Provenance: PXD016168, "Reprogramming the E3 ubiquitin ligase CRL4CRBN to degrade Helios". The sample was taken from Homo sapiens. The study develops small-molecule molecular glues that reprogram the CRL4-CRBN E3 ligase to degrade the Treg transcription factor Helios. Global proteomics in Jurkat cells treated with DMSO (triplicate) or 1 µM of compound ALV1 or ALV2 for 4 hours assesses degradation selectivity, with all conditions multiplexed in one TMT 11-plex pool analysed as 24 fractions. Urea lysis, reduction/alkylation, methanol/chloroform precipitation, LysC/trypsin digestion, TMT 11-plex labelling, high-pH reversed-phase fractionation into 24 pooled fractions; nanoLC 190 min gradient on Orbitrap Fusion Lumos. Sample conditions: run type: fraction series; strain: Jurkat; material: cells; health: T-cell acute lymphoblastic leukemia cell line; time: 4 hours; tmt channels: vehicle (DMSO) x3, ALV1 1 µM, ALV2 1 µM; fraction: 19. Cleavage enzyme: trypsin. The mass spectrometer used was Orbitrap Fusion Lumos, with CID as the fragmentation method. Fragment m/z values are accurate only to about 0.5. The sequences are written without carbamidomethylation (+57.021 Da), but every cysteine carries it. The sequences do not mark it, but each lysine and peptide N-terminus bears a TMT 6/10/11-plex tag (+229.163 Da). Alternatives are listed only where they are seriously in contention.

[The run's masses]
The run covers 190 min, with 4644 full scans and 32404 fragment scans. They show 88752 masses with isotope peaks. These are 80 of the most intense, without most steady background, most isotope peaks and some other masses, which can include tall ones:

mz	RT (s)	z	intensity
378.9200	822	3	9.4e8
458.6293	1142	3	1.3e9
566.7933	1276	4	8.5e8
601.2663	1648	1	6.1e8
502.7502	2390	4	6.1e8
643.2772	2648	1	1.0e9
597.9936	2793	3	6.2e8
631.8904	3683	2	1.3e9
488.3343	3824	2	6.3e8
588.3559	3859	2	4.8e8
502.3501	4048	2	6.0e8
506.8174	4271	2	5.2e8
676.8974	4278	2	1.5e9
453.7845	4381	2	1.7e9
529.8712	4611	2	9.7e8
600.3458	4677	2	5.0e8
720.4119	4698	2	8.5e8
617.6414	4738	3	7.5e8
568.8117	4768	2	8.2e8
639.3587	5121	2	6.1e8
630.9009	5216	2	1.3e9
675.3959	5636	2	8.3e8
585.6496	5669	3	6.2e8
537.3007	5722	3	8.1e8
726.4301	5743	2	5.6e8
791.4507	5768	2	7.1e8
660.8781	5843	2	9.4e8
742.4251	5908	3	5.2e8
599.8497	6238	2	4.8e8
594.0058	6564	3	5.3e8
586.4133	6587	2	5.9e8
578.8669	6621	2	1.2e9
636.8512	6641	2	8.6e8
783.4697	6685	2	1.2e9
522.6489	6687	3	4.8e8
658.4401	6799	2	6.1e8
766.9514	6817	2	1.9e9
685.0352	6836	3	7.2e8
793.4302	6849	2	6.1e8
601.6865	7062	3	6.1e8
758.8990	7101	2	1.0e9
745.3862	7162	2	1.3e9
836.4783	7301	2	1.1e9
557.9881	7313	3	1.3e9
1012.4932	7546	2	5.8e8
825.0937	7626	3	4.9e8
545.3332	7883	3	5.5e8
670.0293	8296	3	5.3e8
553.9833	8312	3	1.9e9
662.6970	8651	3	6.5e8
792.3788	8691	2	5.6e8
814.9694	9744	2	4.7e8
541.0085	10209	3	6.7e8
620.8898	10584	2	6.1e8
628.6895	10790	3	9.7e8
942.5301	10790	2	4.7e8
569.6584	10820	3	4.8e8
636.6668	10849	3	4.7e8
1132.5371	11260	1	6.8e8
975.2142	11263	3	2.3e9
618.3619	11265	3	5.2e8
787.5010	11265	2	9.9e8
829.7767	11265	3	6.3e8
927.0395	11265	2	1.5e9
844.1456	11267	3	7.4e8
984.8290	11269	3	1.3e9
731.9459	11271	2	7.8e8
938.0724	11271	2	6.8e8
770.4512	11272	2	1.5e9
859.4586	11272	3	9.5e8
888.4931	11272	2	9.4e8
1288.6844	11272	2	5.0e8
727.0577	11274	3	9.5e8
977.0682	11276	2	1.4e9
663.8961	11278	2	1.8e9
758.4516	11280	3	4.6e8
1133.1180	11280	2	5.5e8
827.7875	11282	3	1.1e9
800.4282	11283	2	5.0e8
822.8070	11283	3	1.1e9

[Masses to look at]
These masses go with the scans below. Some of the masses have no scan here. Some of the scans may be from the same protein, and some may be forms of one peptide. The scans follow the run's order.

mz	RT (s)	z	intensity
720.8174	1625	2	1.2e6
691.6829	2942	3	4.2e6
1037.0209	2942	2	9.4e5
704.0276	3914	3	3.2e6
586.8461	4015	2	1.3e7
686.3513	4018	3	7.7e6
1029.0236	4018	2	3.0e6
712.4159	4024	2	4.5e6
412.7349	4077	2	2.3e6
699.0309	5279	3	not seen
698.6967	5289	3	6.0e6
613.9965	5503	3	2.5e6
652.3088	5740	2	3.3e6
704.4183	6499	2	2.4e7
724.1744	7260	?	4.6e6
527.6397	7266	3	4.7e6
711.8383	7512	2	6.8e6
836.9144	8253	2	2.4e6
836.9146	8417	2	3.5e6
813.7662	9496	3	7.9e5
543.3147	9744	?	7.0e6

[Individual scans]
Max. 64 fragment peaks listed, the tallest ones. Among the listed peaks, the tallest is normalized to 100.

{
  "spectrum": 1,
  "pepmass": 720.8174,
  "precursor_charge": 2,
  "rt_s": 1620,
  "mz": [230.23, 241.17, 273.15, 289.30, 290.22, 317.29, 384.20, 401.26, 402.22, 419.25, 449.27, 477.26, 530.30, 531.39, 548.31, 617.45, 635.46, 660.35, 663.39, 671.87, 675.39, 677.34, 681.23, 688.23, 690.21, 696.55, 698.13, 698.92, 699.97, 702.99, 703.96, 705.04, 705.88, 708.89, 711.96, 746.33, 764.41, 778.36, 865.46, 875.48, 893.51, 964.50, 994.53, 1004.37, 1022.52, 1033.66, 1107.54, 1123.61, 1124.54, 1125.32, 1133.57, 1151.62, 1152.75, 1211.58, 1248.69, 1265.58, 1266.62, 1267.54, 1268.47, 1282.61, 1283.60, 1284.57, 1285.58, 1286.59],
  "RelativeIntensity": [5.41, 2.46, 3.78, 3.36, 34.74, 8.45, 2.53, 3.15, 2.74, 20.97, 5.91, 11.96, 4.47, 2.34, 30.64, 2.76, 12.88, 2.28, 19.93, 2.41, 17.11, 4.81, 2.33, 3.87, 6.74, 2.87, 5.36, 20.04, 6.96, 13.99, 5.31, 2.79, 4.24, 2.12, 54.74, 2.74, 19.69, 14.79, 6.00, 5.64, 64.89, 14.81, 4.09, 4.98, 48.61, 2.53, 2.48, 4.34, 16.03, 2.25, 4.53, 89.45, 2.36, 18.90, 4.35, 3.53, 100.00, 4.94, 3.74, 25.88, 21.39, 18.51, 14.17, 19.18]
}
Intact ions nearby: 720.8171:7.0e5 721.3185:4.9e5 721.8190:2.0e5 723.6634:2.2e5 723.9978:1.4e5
Candidates, best first:
  SCWTEEEDR - 99%
Ions assigned:
273.15	y2-NH3
289.30	a1
290.22	y2
317.29	b1
401.26	y3-H2O
419.25	y3
449.27	a2
477.26	b2
530.30	y4-H2O
548.31	y4
635.46	a3
660.35	y5-NH3
663.39	b3
677.34	y5
711.96	precursor-H2O++
746.33	b4-H2O
764.41	b4
778.36	y6
865.46	a5
875.48	b5-H2O
893.51	b5
964.50	y7
994.53	a6
1022.52	b6
1107.54	y8-NH3
1123.61	a7
1124.54	y8
1133.57	b7-H2O
1151.62	b7
1152.75	b7 iso1
1248.69	b8-H2O
1266.62	b8
1267.54	b8 iso1

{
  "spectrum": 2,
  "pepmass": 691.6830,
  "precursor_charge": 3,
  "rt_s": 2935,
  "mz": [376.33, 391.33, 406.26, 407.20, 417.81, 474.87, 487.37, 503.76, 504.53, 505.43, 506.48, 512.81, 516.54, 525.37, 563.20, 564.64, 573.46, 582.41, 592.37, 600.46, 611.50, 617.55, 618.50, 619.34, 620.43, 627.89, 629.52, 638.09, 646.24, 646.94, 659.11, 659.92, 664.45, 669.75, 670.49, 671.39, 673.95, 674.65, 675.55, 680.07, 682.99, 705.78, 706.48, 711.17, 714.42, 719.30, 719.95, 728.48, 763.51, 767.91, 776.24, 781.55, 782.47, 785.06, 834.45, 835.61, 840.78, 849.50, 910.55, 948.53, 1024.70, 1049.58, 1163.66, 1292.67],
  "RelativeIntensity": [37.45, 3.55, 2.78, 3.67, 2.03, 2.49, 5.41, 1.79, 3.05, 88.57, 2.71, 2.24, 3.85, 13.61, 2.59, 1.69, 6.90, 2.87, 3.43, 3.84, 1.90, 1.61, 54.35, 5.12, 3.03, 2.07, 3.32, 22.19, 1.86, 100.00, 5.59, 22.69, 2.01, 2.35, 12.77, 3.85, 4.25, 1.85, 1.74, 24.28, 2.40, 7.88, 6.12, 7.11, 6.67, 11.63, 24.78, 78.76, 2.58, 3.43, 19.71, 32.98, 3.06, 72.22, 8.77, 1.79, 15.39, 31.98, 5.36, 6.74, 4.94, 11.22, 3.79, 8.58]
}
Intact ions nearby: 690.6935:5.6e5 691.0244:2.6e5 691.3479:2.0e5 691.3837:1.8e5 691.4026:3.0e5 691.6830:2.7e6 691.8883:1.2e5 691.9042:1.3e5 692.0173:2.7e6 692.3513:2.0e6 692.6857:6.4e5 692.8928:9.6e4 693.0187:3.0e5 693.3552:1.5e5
Candidates, best first:
  NM[+15.9949]TNQNTNEYLEK - 99%
Ions assigned:
376.33	y1
391.33	y4++
474.87	b6++
487.37	y2-H2O
505.43	y2
506.48	y2 iso1
512.81	y6++
525.37	b7++
573.46	b8-H2O++
582.41	b8++
592.37	b3
600.46	y3-H2O
618.50	y3
619.34	y3 iso1
638.09	b9-H2O++
646.94	b9++
706.48	b4
719.30	b10-H2O++
728.48	b10++
763.51	y4-H2O
776.24	b11-H2O++
781.55	y4
782.47	y4 iso1
785.06	b11++
834.45	b5
835.61	b5 iso1
840.78	b12-H2O++
849.50	b12++
910.55	y5
948.53	b6
1024.70	y6
1049.58	b7
1163.66	b8
1292.67	b9

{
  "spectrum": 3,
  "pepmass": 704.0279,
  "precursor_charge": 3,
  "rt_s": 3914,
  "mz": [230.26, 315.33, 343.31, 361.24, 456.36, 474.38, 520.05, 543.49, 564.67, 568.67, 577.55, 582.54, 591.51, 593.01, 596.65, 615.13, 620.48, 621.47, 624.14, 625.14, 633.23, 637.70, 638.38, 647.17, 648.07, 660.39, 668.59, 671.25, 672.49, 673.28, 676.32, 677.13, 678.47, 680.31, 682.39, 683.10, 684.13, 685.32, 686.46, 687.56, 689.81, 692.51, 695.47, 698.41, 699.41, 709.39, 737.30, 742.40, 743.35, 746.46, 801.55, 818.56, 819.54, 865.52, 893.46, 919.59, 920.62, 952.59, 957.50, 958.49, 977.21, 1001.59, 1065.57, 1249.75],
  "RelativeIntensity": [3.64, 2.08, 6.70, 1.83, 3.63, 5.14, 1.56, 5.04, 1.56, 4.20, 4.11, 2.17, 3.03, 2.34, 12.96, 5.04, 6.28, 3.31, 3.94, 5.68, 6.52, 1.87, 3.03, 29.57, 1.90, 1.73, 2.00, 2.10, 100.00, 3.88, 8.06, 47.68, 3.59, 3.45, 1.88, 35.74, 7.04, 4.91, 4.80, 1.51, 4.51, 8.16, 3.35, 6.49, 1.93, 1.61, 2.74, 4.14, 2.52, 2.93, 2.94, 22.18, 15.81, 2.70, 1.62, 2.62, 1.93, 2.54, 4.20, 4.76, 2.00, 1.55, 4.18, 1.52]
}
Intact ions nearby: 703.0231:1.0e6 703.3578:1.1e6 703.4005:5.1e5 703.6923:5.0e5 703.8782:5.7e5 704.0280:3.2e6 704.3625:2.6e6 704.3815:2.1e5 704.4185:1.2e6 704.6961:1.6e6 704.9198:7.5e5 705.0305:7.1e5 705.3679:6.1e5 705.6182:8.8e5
Candidates, best first:
  YSM[+15.9949]DNTPHTPTPFK - 90%
Ions assigned:
577.55	y8++
596.65	b8++
620.48	y3
621.47	y3 iso1
647.17	b9++
676.32	y10-H2O++ or y10-NH3++
695.47	b10++
742.40	b4
743.35	b4 iso1
801.55	y5-NH3
818.56	y5
919.59	y6
920.62	y6 iso1
957.50	b6

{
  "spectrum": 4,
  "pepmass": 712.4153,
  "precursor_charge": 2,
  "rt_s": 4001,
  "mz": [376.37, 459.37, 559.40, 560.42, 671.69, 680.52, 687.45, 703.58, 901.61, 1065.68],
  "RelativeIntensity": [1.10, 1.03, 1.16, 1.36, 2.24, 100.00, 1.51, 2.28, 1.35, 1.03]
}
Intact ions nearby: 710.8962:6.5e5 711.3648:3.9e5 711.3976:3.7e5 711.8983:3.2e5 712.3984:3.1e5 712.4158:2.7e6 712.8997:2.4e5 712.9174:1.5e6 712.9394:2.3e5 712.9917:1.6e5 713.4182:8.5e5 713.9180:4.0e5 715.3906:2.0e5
Candidates, best first:
  ESLQTLM[+15.9949]K - 90%
Ions assigned:
376.37	y1
559.40	b3
687.45	b4
703.58	precursor-H2O++
901.61	b6
1065.68	y7

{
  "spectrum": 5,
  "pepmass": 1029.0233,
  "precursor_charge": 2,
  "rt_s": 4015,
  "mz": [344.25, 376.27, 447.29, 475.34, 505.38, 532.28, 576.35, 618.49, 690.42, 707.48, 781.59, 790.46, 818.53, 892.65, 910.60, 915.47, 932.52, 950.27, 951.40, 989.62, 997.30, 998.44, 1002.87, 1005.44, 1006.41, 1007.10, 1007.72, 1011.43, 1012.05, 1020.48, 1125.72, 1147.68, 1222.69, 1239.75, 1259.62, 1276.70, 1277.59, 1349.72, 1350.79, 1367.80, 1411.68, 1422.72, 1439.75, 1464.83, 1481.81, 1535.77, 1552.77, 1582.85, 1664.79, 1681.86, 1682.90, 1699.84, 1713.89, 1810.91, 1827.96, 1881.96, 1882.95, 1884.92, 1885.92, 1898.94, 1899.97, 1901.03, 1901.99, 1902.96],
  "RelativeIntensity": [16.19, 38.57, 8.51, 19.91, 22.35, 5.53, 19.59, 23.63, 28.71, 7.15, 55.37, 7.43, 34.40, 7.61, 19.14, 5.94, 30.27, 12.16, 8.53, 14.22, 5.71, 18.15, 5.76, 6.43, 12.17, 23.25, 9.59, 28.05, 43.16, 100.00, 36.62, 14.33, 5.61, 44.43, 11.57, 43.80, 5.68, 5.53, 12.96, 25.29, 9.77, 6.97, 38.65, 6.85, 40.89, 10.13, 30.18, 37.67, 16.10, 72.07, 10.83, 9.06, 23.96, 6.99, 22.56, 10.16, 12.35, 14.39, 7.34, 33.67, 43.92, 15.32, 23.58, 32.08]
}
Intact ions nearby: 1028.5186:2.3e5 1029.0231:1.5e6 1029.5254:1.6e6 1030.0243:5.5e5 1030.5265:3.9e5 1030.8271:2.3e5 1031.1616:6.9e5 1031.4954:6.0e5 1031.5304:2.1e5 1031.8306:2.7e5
Compared with scan 2, this peptide measures about 16.00 Da lighter. Recurring here: that scan's y1, y2, y3, y4 and y5. Shifted by that mass: scan 2's b3 to 576.35, b4 to 690.42, b5 to 818.53, b6 to 932.52, b8 to 1147.68.
Candidates, best first:
  NMTNQNTNEYLEK - 99%
Ions assigned:
344.25	b1
376.27	y1
447.29	a2
475.34	b2
505.38	y2
576.35	b3
618.49	y3
690.42	b4
781.59	y4
790.46	a5
818.53	b5
892.65	y5-H2O
910.60	y5
915.47	b6-NH3
932.52	b6
1005.44	a7
1020.48	precursor-H2O++
1125.72	y7
1147.68	b8
1222.69	y8-NH3
1239.75	y8
1259.62	b9-NH3
1276.70	b9
1277.59	b9 iso1
1349.72	y9-H2O
1350.79	y9-NH3
1367.80	y9
1422.72	b10-NH3
1439.75	b10
1464.83	y10-NH3
1481.81	y10
1535.77	b11-NH3
1552.77	b11
1582.85	y11
1664.79	b12-NH3
1681.86	b12
1682.90	b12 iso1
1713.89	y12

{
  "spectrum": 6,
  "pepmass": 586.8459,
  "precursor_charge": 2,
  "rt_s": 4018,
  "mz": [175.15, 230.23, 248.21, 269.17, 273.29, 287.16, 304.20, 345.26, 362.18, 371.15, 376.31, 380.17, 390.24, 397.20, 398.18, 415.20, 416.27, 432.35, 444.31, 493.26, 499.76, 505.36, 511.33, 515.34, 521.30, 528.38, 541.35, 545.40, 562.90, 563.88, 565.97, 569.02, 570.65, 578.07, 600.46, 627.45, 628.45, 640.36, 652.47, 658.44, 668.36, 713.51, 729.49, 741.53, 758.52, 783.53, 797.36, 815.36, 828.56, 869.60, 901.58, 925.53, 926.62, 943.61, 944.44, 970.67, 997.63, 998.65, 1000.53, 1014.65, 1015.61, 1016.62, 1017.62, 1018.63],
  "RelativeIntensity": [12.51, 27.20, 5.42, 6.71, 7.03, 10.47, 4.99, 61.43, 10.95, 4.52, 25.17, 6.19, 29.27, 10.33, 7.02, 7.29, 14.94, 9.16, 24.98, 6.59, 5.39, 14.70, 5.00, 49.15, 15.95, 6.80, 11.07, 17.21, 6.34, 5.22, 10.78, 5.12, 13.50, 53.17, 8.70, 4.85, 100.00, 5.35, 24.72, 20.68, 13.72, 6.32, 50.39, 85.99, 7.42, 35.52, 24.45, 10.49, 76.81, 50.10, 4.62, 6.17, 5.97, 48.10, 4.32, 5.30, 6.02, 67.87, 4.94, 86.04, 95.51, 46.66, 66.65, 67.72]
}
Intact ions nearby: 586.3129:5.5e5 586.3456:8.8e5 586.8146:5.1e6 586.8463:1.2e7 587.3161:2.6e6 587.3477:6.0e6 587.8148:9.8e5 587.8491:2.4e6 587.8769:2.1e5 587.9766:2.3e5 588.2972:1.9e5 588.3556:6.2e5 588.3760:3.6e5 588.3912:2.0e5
Candidates, best first:
  DVALLQER - 90%
  DVAILQER - 10%
Ions assigned under the best match:
175.15	y1
273.29	y4++
287.16	y2-NH3
304.20	y2
345.26	b1
415.20	y3-NH3
416.27	a2
432.35	y3
444.31	b2
515.34	b3
528.38	y4-NH3
545.40	y4
578.07	precursor-H2O++
600.46	a4
628.45	b4
640.36	y5-H2O
658.44	y5
713.51	a5
729.49	y6
741.53	b5
828.56	y7
869.60	b6
970.67	a7
998.65	b7

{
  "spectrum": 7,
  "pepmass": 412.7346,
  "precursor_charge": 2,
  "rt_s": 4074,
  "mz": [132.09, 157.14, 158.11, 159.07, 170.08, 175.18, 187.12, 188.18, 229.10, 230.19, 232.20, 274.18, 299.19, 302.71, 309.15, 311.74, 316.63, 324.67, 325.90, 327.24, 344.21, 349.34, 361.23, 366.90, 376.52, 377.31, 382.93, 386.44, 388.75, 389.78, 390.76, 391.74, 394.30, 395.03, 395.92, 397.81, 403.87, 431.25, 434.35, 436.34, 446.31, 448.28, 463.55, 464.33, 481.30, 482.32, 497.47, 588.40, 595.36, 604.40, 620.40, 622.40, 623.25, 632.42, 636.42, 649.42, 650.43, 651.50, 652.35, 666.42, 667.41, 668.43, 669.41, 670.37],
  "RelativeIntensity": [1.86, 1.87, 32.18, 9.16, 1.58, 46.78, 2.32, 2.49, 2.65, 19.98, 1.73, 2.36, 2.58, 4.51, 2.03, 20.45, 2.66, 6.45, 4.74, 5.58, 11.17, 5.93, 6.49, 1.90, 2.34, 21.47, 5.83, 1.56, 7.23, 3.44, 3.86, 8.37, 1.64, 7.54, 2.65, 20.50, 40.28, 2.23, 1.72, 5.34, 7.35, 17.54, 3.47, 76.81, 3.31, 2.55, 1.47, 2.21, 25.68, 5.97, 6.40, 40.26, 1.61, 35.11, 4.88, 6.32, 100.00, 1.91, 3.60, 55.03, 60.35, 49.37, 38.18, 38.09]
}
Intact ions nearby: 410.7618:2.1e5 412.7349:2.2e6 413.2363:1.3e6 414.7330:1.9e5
Candidates, best first: no peptide assigned

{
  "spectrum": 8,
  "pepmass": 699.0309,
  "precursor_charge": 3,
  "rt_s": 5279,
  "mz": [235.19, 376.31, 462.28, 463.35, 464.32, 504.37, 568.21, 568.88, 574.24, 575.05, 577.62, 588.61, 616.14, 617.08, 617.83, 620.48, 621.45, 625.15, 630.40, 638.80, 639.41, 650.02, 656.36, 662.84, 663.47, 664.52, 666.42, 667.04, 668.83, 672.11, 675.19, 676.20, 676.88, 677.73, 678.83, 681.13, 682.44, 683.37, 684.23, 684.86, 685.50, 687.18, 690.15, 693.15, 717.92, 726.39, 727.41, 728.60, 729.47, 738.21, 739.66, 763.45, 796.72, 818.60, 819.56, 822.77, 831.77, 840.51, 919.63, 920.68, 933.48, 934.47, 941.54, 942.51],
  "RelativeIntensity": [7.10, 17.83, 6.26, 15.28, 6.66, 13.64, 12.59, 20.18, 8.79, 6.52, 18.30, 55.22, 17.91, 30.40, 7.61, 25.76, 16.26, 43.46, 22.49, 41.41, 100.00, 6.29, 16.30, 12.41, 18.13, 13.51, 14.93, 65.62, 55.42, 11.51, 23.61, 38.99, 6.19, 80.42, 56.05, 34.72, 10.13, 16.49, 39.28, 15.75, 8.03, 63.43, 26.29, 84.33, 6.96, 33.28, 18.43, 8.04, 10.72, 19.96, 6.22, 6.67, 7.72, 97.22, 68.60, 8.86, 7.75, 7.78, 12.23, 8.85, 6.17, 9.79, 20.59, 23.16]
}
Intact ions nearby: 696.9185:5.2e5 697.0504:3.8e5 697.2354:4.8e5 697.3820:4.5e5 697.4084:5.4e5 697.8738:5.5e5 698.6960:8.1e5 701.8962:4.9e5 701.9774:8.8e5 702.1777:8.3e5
Candidates, best first:
  YSMDNTPHTPTPFK selected as M+1 - 99%
Ions assigned:
376.31	y1
462.28	b2-H2O
577.62	y8++
588.61	b8++
620.48	y3
638.80	b9++
684.86	y10++
687.18	b10++
693.15	precursor-H2O+++
726.39	b4
727.41	b4 iso1
738.21	b11++
818.60	y5
840.51	b5
919.63	y6
920.68	y6 iso1
941.54	b6

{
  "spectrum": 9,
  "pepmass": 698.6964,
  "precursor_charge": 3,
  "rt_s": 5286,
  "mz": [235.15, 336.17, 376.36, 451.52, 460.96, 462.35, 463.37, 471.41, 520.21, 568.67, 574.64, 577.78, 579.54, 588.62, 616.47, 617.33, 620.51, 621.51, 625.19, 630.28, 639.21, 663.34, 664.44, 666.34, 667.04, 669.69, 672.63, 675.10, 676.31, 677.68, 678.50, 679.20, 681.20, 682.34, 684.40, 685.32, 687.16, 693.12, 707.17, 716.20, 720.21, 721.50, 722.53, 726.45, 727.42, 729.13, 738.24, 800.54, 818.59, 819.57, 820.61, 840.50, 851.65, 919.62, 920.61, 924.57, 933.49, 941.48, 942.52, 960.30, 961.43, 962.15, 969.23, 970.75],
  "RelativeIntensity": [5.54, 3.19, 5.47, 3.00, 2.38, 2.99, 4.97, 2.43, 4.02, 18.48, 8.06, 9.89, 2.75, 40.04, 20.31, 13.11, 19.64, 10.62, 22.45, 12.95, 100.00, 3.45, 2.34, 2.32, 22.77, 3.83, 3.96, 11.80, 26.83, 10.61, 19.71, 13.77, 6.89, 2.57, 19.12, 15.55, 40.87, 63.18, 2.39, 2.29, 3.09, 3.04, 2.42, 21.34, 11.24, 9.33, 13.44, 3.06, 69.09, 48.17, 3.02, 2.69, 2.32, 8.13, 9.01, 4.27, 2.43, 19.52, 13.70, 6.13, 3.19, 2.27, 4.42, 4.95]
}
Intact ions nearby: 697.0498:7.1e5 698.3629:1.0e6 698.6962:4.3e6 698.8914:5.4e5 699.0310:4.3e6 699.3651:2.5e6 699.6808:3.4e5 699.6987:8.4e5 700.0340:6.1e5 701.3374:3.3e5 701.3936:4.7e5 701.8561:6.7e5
Against scan 3, this peptide measures about 15.99 Da lighter. Recurring here: scan 3's y3, y5, y6 and y8++. Moved by the same mass, divided by the ion's charge: scan 3's b4 to 726.45, b6 to 941.48, b8++ to 588.62, b9++ to 639.21, b10++ to 687.16.
Candidates, best first:
  YSMDNTPHTPTPFK - 99%
Ions assigned:
376.36	y1
462.35	b2-H2O
577.78	y8++
588.62	b8++
620.51	y3
621.51	y3 iso1
639.21	b9++
678.50	b10-H2O++
687.16	b10++
693.12	precursor-H2O+++
721.50	y4
726.45	b4
727.42	b4 iso1
729.13	b11-H2O++
738.24	b11++
800.54	y5-H2O
818.59	y5
840.50	b5
919.62	y6
924.57	b6-NH3
941.48	b6
942.52	b6 iso1

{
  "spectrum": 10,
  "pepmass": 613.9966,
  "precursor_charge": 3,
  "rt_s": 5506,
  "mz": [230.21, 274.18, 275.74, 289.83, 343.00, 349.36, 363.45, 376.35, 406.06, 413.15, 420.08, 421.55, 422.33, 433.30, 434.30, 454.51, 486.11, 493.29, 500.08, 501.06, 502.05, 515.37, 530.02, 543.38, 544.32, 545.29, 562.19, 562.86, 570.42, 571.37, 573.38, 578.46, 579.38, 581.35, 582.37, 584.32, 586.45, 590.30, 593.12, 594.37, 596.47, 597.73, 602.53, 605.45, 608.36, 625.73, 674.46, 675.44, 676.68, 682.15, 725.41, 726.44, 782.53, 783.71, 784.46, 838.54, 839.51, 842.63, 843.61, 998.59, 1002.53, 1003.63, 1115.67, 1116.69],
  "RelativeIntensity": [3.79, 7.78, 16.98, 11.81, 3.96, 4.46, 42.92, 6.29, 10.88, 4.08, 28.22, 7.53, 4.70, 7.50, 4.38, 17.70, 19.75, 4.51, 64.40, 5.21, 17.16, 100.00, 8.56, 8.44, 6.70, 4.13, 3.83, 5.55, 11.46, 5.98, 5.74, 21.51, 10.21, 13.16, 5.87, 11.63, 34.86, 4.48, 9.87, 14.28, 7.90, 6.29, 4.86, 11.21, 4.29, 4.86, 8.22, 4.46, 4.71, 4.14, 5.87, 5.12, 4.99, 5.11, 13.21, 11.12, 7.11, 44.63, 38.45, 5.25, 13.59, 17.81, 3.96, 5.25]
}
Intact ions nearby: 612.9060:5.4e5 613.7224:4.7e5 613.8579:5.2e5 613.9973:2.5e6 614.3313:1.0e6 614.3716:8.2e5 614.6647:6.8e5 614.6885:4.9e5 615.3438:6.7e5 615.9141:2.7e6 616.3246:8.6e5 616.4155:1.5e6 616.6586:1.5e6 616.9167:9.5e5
Candidates, best first:
  NPHFICPATIGEVR - 99%
Ions assigned:
274.18	y2
289.83	b3++
363.45	b4++
420.08	b5++
500.08	b6++ or y13+++
502.05	y9++
573.38	y5
578.46	b3
579.38	b3 iso1
674.46	y6
675.44	y6 iso1
725.41	b4
838.54	b5
839.51	b5 iso1
842.63	y8
998.59	b6
1002.53	y9
1115.67	y10

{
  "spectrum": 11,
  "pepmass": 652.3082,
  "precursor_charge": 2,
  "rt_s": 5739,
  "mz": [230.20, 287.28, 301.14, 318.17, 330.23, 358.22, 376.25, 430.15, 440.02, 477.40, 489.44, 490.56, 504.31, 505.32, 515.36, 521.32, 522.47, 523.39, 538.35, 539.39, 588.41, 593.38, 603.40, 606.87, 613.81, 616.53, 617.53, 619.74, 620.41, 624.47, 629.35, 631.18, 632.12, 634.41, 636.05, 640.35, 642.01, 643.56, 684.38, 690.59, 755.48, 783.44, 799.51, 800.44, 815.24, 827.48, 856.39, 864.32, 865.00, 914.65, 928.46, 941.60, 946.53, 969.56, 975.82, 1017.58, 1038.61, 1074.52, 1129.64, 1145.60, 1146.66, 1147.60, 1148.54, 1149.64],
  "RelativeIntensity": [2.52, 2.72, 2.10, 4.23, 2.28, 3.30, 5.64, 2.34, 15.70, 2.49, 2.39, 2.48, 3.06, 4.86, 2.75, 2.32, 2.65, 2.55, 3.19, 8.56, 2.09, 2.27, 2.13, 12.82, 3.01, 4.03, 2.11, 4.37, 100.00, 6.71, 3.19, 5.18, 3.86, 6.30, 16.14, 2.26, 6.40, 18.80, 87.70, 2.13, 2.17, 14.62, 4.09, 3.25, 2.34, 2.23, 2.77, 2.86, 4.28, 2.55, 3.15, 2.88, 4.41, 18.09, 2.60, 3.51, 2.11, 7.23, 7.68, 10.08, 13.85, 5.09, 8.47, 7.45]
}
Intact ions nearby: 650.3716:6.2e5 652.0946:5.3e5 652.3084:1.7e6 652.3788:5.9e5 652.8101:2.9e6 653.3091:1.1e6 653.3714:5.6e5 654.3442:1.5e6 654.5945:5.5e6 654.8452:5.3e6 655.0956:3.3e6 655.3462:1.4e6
Candidates, best first:
  GAFDYWCR - 99%
Ions assigned:
287.28	b1
318.17	y2-NH3
330.23	a2
358.22	b2
477.40	a3
504.31	y3-NH3
505.32	b3
521.32	y3
620.41	b4
643.56	precursor-H2O++
684.38	y4
755.48	a5
783.44	b5
799.51	y5
928.46	y6-H2O
941.60	a6
946.53	y6
969.56	b6
1017.58	y7
1129.64	b7

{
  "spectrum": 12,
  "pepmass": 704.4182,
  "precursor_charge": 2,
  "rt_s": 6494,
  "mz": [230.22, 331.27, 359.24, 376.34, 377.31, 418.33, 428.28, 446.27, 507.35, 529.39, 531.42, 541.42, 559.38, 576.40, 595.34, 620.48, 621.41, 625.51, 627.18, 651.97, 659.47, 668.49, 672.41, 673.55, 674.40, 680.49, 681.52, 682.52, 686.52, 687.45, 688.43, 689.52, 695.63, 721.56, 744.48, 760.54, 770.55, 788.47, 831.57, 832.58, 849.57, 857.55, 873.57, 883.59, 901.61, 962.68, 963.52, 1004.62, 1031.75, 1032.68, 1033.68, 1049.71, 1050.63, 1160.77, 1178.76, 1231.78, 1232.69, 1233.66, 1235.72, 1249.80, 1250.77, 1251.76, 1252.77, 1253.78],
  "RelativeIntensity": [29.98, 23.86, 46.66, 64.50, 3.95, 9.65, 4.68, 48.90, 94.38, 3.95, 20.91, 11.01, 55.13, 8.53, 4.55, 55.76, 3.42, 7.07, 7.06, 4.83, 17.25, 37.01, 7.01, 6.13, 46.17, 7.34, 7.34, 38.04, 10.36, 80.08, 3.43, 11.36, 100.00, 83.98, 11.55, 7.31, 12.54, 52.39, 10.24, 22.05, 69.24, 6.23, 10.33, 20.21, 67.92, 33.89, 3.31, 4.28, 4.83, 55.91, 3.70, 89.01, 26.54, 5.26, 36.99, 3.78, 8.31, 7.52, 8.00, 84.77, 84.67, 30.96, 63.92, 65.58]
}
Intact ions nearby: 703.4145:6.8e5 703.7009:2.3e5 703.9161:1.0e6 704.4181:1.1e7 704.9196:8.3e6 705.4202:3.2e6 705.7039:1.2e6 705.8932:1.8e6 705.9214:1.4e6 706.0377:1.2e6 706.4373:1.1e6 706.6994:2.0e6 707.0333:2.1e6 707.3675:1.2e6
Compared with scan 4, the neutral mass is about 15.99 Da lighter. Shared peaks include scan 4's b3, b4, b6 and y1. Moved by the same mass: scan 4's y7 to 1049.71.
Candidates, best first:
  ESLQTLMK - 99%
Ions assigned:
331.27	a1
359.24	b1
376.34	y1
377.31	y1 iso1
418.33	a2
428.28	b2-H2O
446.27	b2
507.35	y2
531.42	a3
541.42	b3-H2O
559.38	b3
620.48	y3
621.41	y3 iso1
659.47	a4
687.45	b4
688.43	b4 iso1
695.63	precursor-H2O++
721.56	y4
760.54	a5
770.55	b5-H2O
788.47	b5
831.57	y5-H2O
832.58	y5-NH3
849.57	y5
873.57	a6
883.59	b6-H2O
901.61	b6
962.68	y6
963.52	y6 iso1
1004.62	a7
1031.75	y7-H2O
1032.68	b7
1033.68	b7 iso1
1049.71	y7
1050.63	y7 iso1

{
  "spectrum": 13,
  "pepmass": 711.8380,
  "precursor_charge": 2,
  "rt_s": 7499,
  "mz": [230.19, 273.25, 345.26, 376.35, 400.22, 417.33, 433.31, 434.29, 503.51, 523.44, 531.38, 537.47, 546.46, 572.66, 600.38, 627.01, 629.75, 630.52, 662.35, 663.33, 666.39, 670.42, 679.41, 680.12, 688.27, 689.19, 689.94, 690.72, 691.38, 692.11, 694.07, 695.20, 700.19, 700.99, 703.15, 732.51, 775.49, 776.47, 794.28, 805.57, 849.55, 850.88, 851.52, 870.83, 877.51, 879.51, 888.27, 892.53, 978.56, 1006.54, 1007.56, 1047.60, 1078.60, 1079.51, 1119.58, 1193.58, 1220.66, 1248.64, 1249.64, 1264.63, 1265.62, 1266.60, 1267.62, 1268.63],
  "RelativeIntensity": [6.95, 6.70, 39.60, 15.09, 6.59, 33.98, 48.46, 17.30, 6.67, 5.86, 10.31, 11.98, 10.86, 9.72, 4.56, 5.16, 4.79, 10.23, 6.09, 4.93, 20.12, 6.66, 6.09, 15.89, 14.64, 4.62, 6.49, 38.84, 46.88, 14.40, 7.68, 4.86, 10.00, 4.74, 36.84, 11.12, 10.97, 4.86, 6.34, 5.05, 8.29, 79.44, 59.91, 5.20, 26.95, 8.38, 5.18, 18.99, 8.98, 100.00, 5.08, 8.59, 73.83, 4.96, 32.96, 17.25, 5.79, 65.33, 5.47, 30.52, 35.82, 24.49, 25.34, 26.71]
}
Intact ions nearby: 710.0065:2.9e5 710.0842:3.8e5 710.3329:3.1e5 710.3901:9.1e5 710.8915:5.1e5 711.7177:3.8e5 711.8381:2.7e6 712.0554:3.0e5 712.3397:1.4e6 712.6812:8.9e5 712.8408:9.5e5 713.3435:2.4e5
Candidates, best first:
  DWCWELER - 99%
Ions assigned:
345.26	b1
400.22	y3-NH3
417.33	y3
531.38	b2
546.46	y4
691.38	b3
703.15	precursor-H2O++
732.51	y5
877.51	b4
892.53	y6
978.56	a5
1006.54	b5
1007.56	b5 iso1
1078.60	y7
1079.51	y7 iso1
1119.58	b6
1220.66	a7
1248.64	b7
1249.64	b7 iso1

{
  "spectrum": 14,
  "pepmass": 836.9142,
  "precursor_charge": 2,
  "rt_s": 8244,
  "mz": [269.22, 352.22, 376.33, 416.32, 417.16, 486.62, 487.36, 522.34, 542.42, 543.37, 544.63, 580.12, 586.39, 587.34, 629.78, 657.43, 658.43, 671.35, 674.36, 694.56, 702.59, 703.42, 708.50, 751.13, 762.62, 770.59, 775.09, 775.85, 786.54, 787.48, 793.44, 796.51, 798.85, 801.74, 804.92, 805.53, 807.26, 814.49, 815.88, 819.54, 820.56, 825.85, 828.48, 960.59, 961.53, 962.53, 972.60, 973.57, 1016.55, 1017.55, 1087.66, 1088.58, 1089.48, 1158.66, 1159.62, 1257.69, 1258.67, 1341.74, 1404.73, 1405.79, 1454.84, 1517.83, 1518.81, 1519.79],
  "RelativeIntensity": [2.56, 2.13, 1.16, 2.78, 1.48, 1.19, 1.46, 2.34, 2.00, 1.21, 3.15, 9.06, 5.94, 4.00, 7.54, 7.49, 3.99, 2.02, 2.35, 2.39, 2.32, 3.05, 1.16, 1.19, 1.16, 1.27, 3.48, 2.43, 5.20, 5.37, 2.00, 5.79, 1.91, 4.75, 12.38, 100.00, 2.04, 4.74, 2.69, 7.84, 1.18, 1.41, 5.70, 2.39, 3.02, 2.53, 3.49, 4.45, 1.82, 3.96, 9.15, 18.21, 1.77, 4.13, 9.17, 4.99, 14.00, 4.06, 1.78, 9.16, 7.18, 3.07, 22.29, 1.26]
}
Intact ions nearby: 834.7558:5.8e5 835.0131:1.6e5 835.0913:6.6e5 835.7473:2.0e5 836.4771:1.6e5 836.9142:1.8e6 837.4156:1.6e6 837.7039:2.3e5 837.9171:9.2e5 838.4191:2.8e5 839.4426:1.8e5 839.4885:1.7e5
Candidates, best first:
  ALQDEWDAVM[+15.9949]LH - 90%
Ions assigned:
269.22	y2
416.32	y3
542.42	b3
586.39	y5
657.43	b4
658.43	b4 iso1
786.54	b5
972.60	b6
1087.66	b7
1158.66	b8
1257.69	b9
1404.73	b10
1517.83	b11

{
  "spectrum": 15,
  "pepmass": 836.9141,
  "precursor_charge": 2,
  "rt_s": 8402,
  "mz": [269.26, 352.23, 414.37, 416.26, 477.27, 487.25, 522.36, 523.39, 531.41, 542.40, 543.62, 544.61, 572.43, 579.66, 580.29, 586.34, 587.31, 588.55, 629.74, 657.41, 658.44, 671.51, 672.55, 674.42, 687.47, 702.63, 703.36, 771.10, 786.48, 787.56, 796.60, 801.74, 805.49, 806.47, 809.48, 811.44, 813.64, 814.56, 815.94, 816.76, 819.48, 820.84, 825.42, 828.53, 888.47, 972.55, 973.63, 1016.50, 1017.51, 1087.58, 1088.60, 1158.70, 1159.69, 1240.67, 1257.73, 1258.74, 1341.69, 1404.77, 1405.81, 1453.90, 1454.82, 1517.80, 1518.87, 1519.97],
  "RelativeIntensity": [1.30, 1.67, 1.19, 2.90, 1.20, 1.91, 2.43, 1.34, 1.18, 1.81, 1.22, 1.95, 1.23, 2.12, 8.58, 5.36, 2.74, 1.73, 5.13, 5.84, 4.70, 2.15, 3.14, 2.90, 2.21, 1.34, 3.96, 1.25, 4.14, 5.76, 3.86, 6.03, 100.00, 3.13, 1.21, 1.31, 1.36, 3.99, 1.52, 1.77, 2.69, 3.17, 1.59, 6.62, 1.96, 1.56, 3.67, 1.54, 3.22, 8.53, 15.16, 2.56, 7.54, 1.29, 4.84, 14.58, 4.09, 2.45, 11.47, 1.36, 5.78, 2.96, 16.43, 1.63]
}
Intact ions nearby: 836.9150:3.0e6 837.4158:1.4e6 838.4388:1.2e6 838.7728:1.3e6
Same precursor as scan 14, but 3 min later. The peaks in common include scan 14's b6, b7, b8, b9, b10, b11, y3 and y5.
Candidates, best first:
  ALQDEWDAVM[+15.9949]LH - 90%
Ions assigned:
414.37	b2
416.26	y3
542.40	b3
586.34	y5
587.31	y5 iso1
657.41	b4
786.48	b5
972.55	b6
1087.58	b7
1158.70	b8
1257.73	b9
1404.77	b10
1517.80	b11

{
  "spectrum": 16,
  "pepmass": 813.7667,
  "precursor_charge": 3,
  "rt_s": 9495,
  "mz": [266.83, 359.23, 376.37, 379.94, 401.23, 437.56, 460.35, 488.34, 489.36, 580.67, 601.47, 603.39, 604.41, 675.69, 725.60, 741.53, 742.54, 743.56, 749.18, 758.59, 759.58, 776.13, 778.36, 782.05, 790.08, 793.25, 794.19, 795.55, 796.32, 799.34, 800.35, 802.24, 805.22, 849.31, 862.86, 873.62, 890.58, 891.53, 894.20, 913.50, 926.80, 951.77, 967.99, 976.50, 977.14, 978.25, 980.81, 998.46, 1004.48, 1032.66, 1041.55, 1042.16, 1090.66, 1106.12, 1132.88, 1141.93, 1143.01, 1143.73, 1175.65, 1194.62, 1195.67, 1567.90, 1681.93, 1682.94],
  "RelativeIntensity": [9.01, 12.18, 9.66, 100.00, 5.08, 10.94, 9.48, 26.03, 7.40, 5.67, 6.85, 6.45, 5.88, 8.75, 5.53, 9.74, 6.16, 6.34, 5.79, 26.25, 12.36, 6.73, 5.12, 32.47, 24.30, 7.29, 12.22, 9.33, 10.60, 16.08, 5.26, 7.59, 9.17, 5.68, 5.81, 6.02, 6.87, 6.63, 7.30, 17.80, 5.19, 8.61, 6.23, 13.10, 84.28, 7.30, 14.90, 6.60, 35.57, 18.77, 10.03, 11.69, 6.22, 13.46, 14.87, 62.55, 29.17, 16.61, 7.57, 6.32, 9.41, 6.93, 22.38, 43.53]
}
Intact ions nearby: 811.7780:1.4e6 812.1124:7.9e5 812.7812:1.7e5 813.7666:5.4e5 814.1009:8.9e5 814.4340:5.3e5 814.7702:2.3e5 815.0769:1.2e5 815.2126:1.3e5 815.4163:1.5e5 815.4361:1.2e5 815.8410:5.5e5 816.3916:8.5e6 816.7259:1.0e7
Candidates, best first:
  EEPGTFSISFIEDPERK - 99%
Ions assigned:
266.83	y2++
359.23	b1
376.37	y1
379.94	y4++
437.56	y5++
460.35	a2
488.34	b2
489.36	b2 iso1
675.69	y9++
741.53	y4-NH3
743.56	b5
758.59	y4
759.58	y4 iso1
849.31	y12++
873.62	y5
976.50	y15++
1090.66	b8
1681.93	b13

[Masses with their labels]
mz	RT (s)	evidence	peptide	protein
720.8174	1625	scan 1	SCWTEEEDR	MYBL2
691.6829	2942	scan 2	NM[+15.9949]TNQNTNEYLEK	HDAC1
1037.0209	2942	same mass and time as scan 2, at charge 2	NM[+15.9949]TNQNTNEYLEK	HDAC1
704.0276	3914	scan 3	YSM[+15.9949]DNTPHTPTPFK	MYBL2
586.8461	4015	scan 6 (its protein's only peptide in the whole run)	DVALLQER	MAGED1 (or a close relative) (rests on one peptide)
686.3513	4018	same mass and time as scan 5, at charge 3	NMTNQNTNEYLEK	HDAC1
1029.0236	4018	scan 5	NMTNQNTNEYLEK	HDAC1
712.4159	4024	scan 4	ESLQTLM[+15.9949]K	MED29
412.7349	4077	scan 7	unassigned	-
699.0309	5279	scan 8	YSMDNTPHTPTPFK selected as M+1	MYBL2
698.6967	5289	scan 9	YSMDNTPHTPTPFK	MYBL2
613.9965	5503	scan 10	NPHFICPATIGEVR	SCMH1
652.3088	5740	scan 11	GAFDYWCR	SCMH1
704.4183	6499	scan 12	ESLQTLMK	MED29
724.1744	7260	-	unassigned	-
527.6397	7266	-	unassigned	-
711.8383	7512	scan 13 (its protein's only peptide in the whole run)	DWCWELER	MTMR12 (rests on one peptide)
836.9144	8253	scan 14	ALQDEWDAVM[+15.9949]LH	PRPF19
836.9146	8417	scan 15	ALQDEWDAVM[+15.9949]LH	PRPF19
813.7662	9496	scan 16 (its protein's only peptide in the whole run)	EEPGTFSISFIEDPERK	PLEKHJ1 (rests on one peptide)
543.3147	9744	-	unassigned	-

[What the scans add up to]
- Scans 1, 3, 8 and 9: 2 peptides of Myb-related protein B (MYBL2, P10244). These scans cover residues 136-144 and 510-523 of its 700 residues.
- Scans 10 and 11: 2 peptides of Polycomb protein SCMH1 (SCMH1, Q96GD3). These scans cover residues 180-193 and 206-213 of its 660 residues.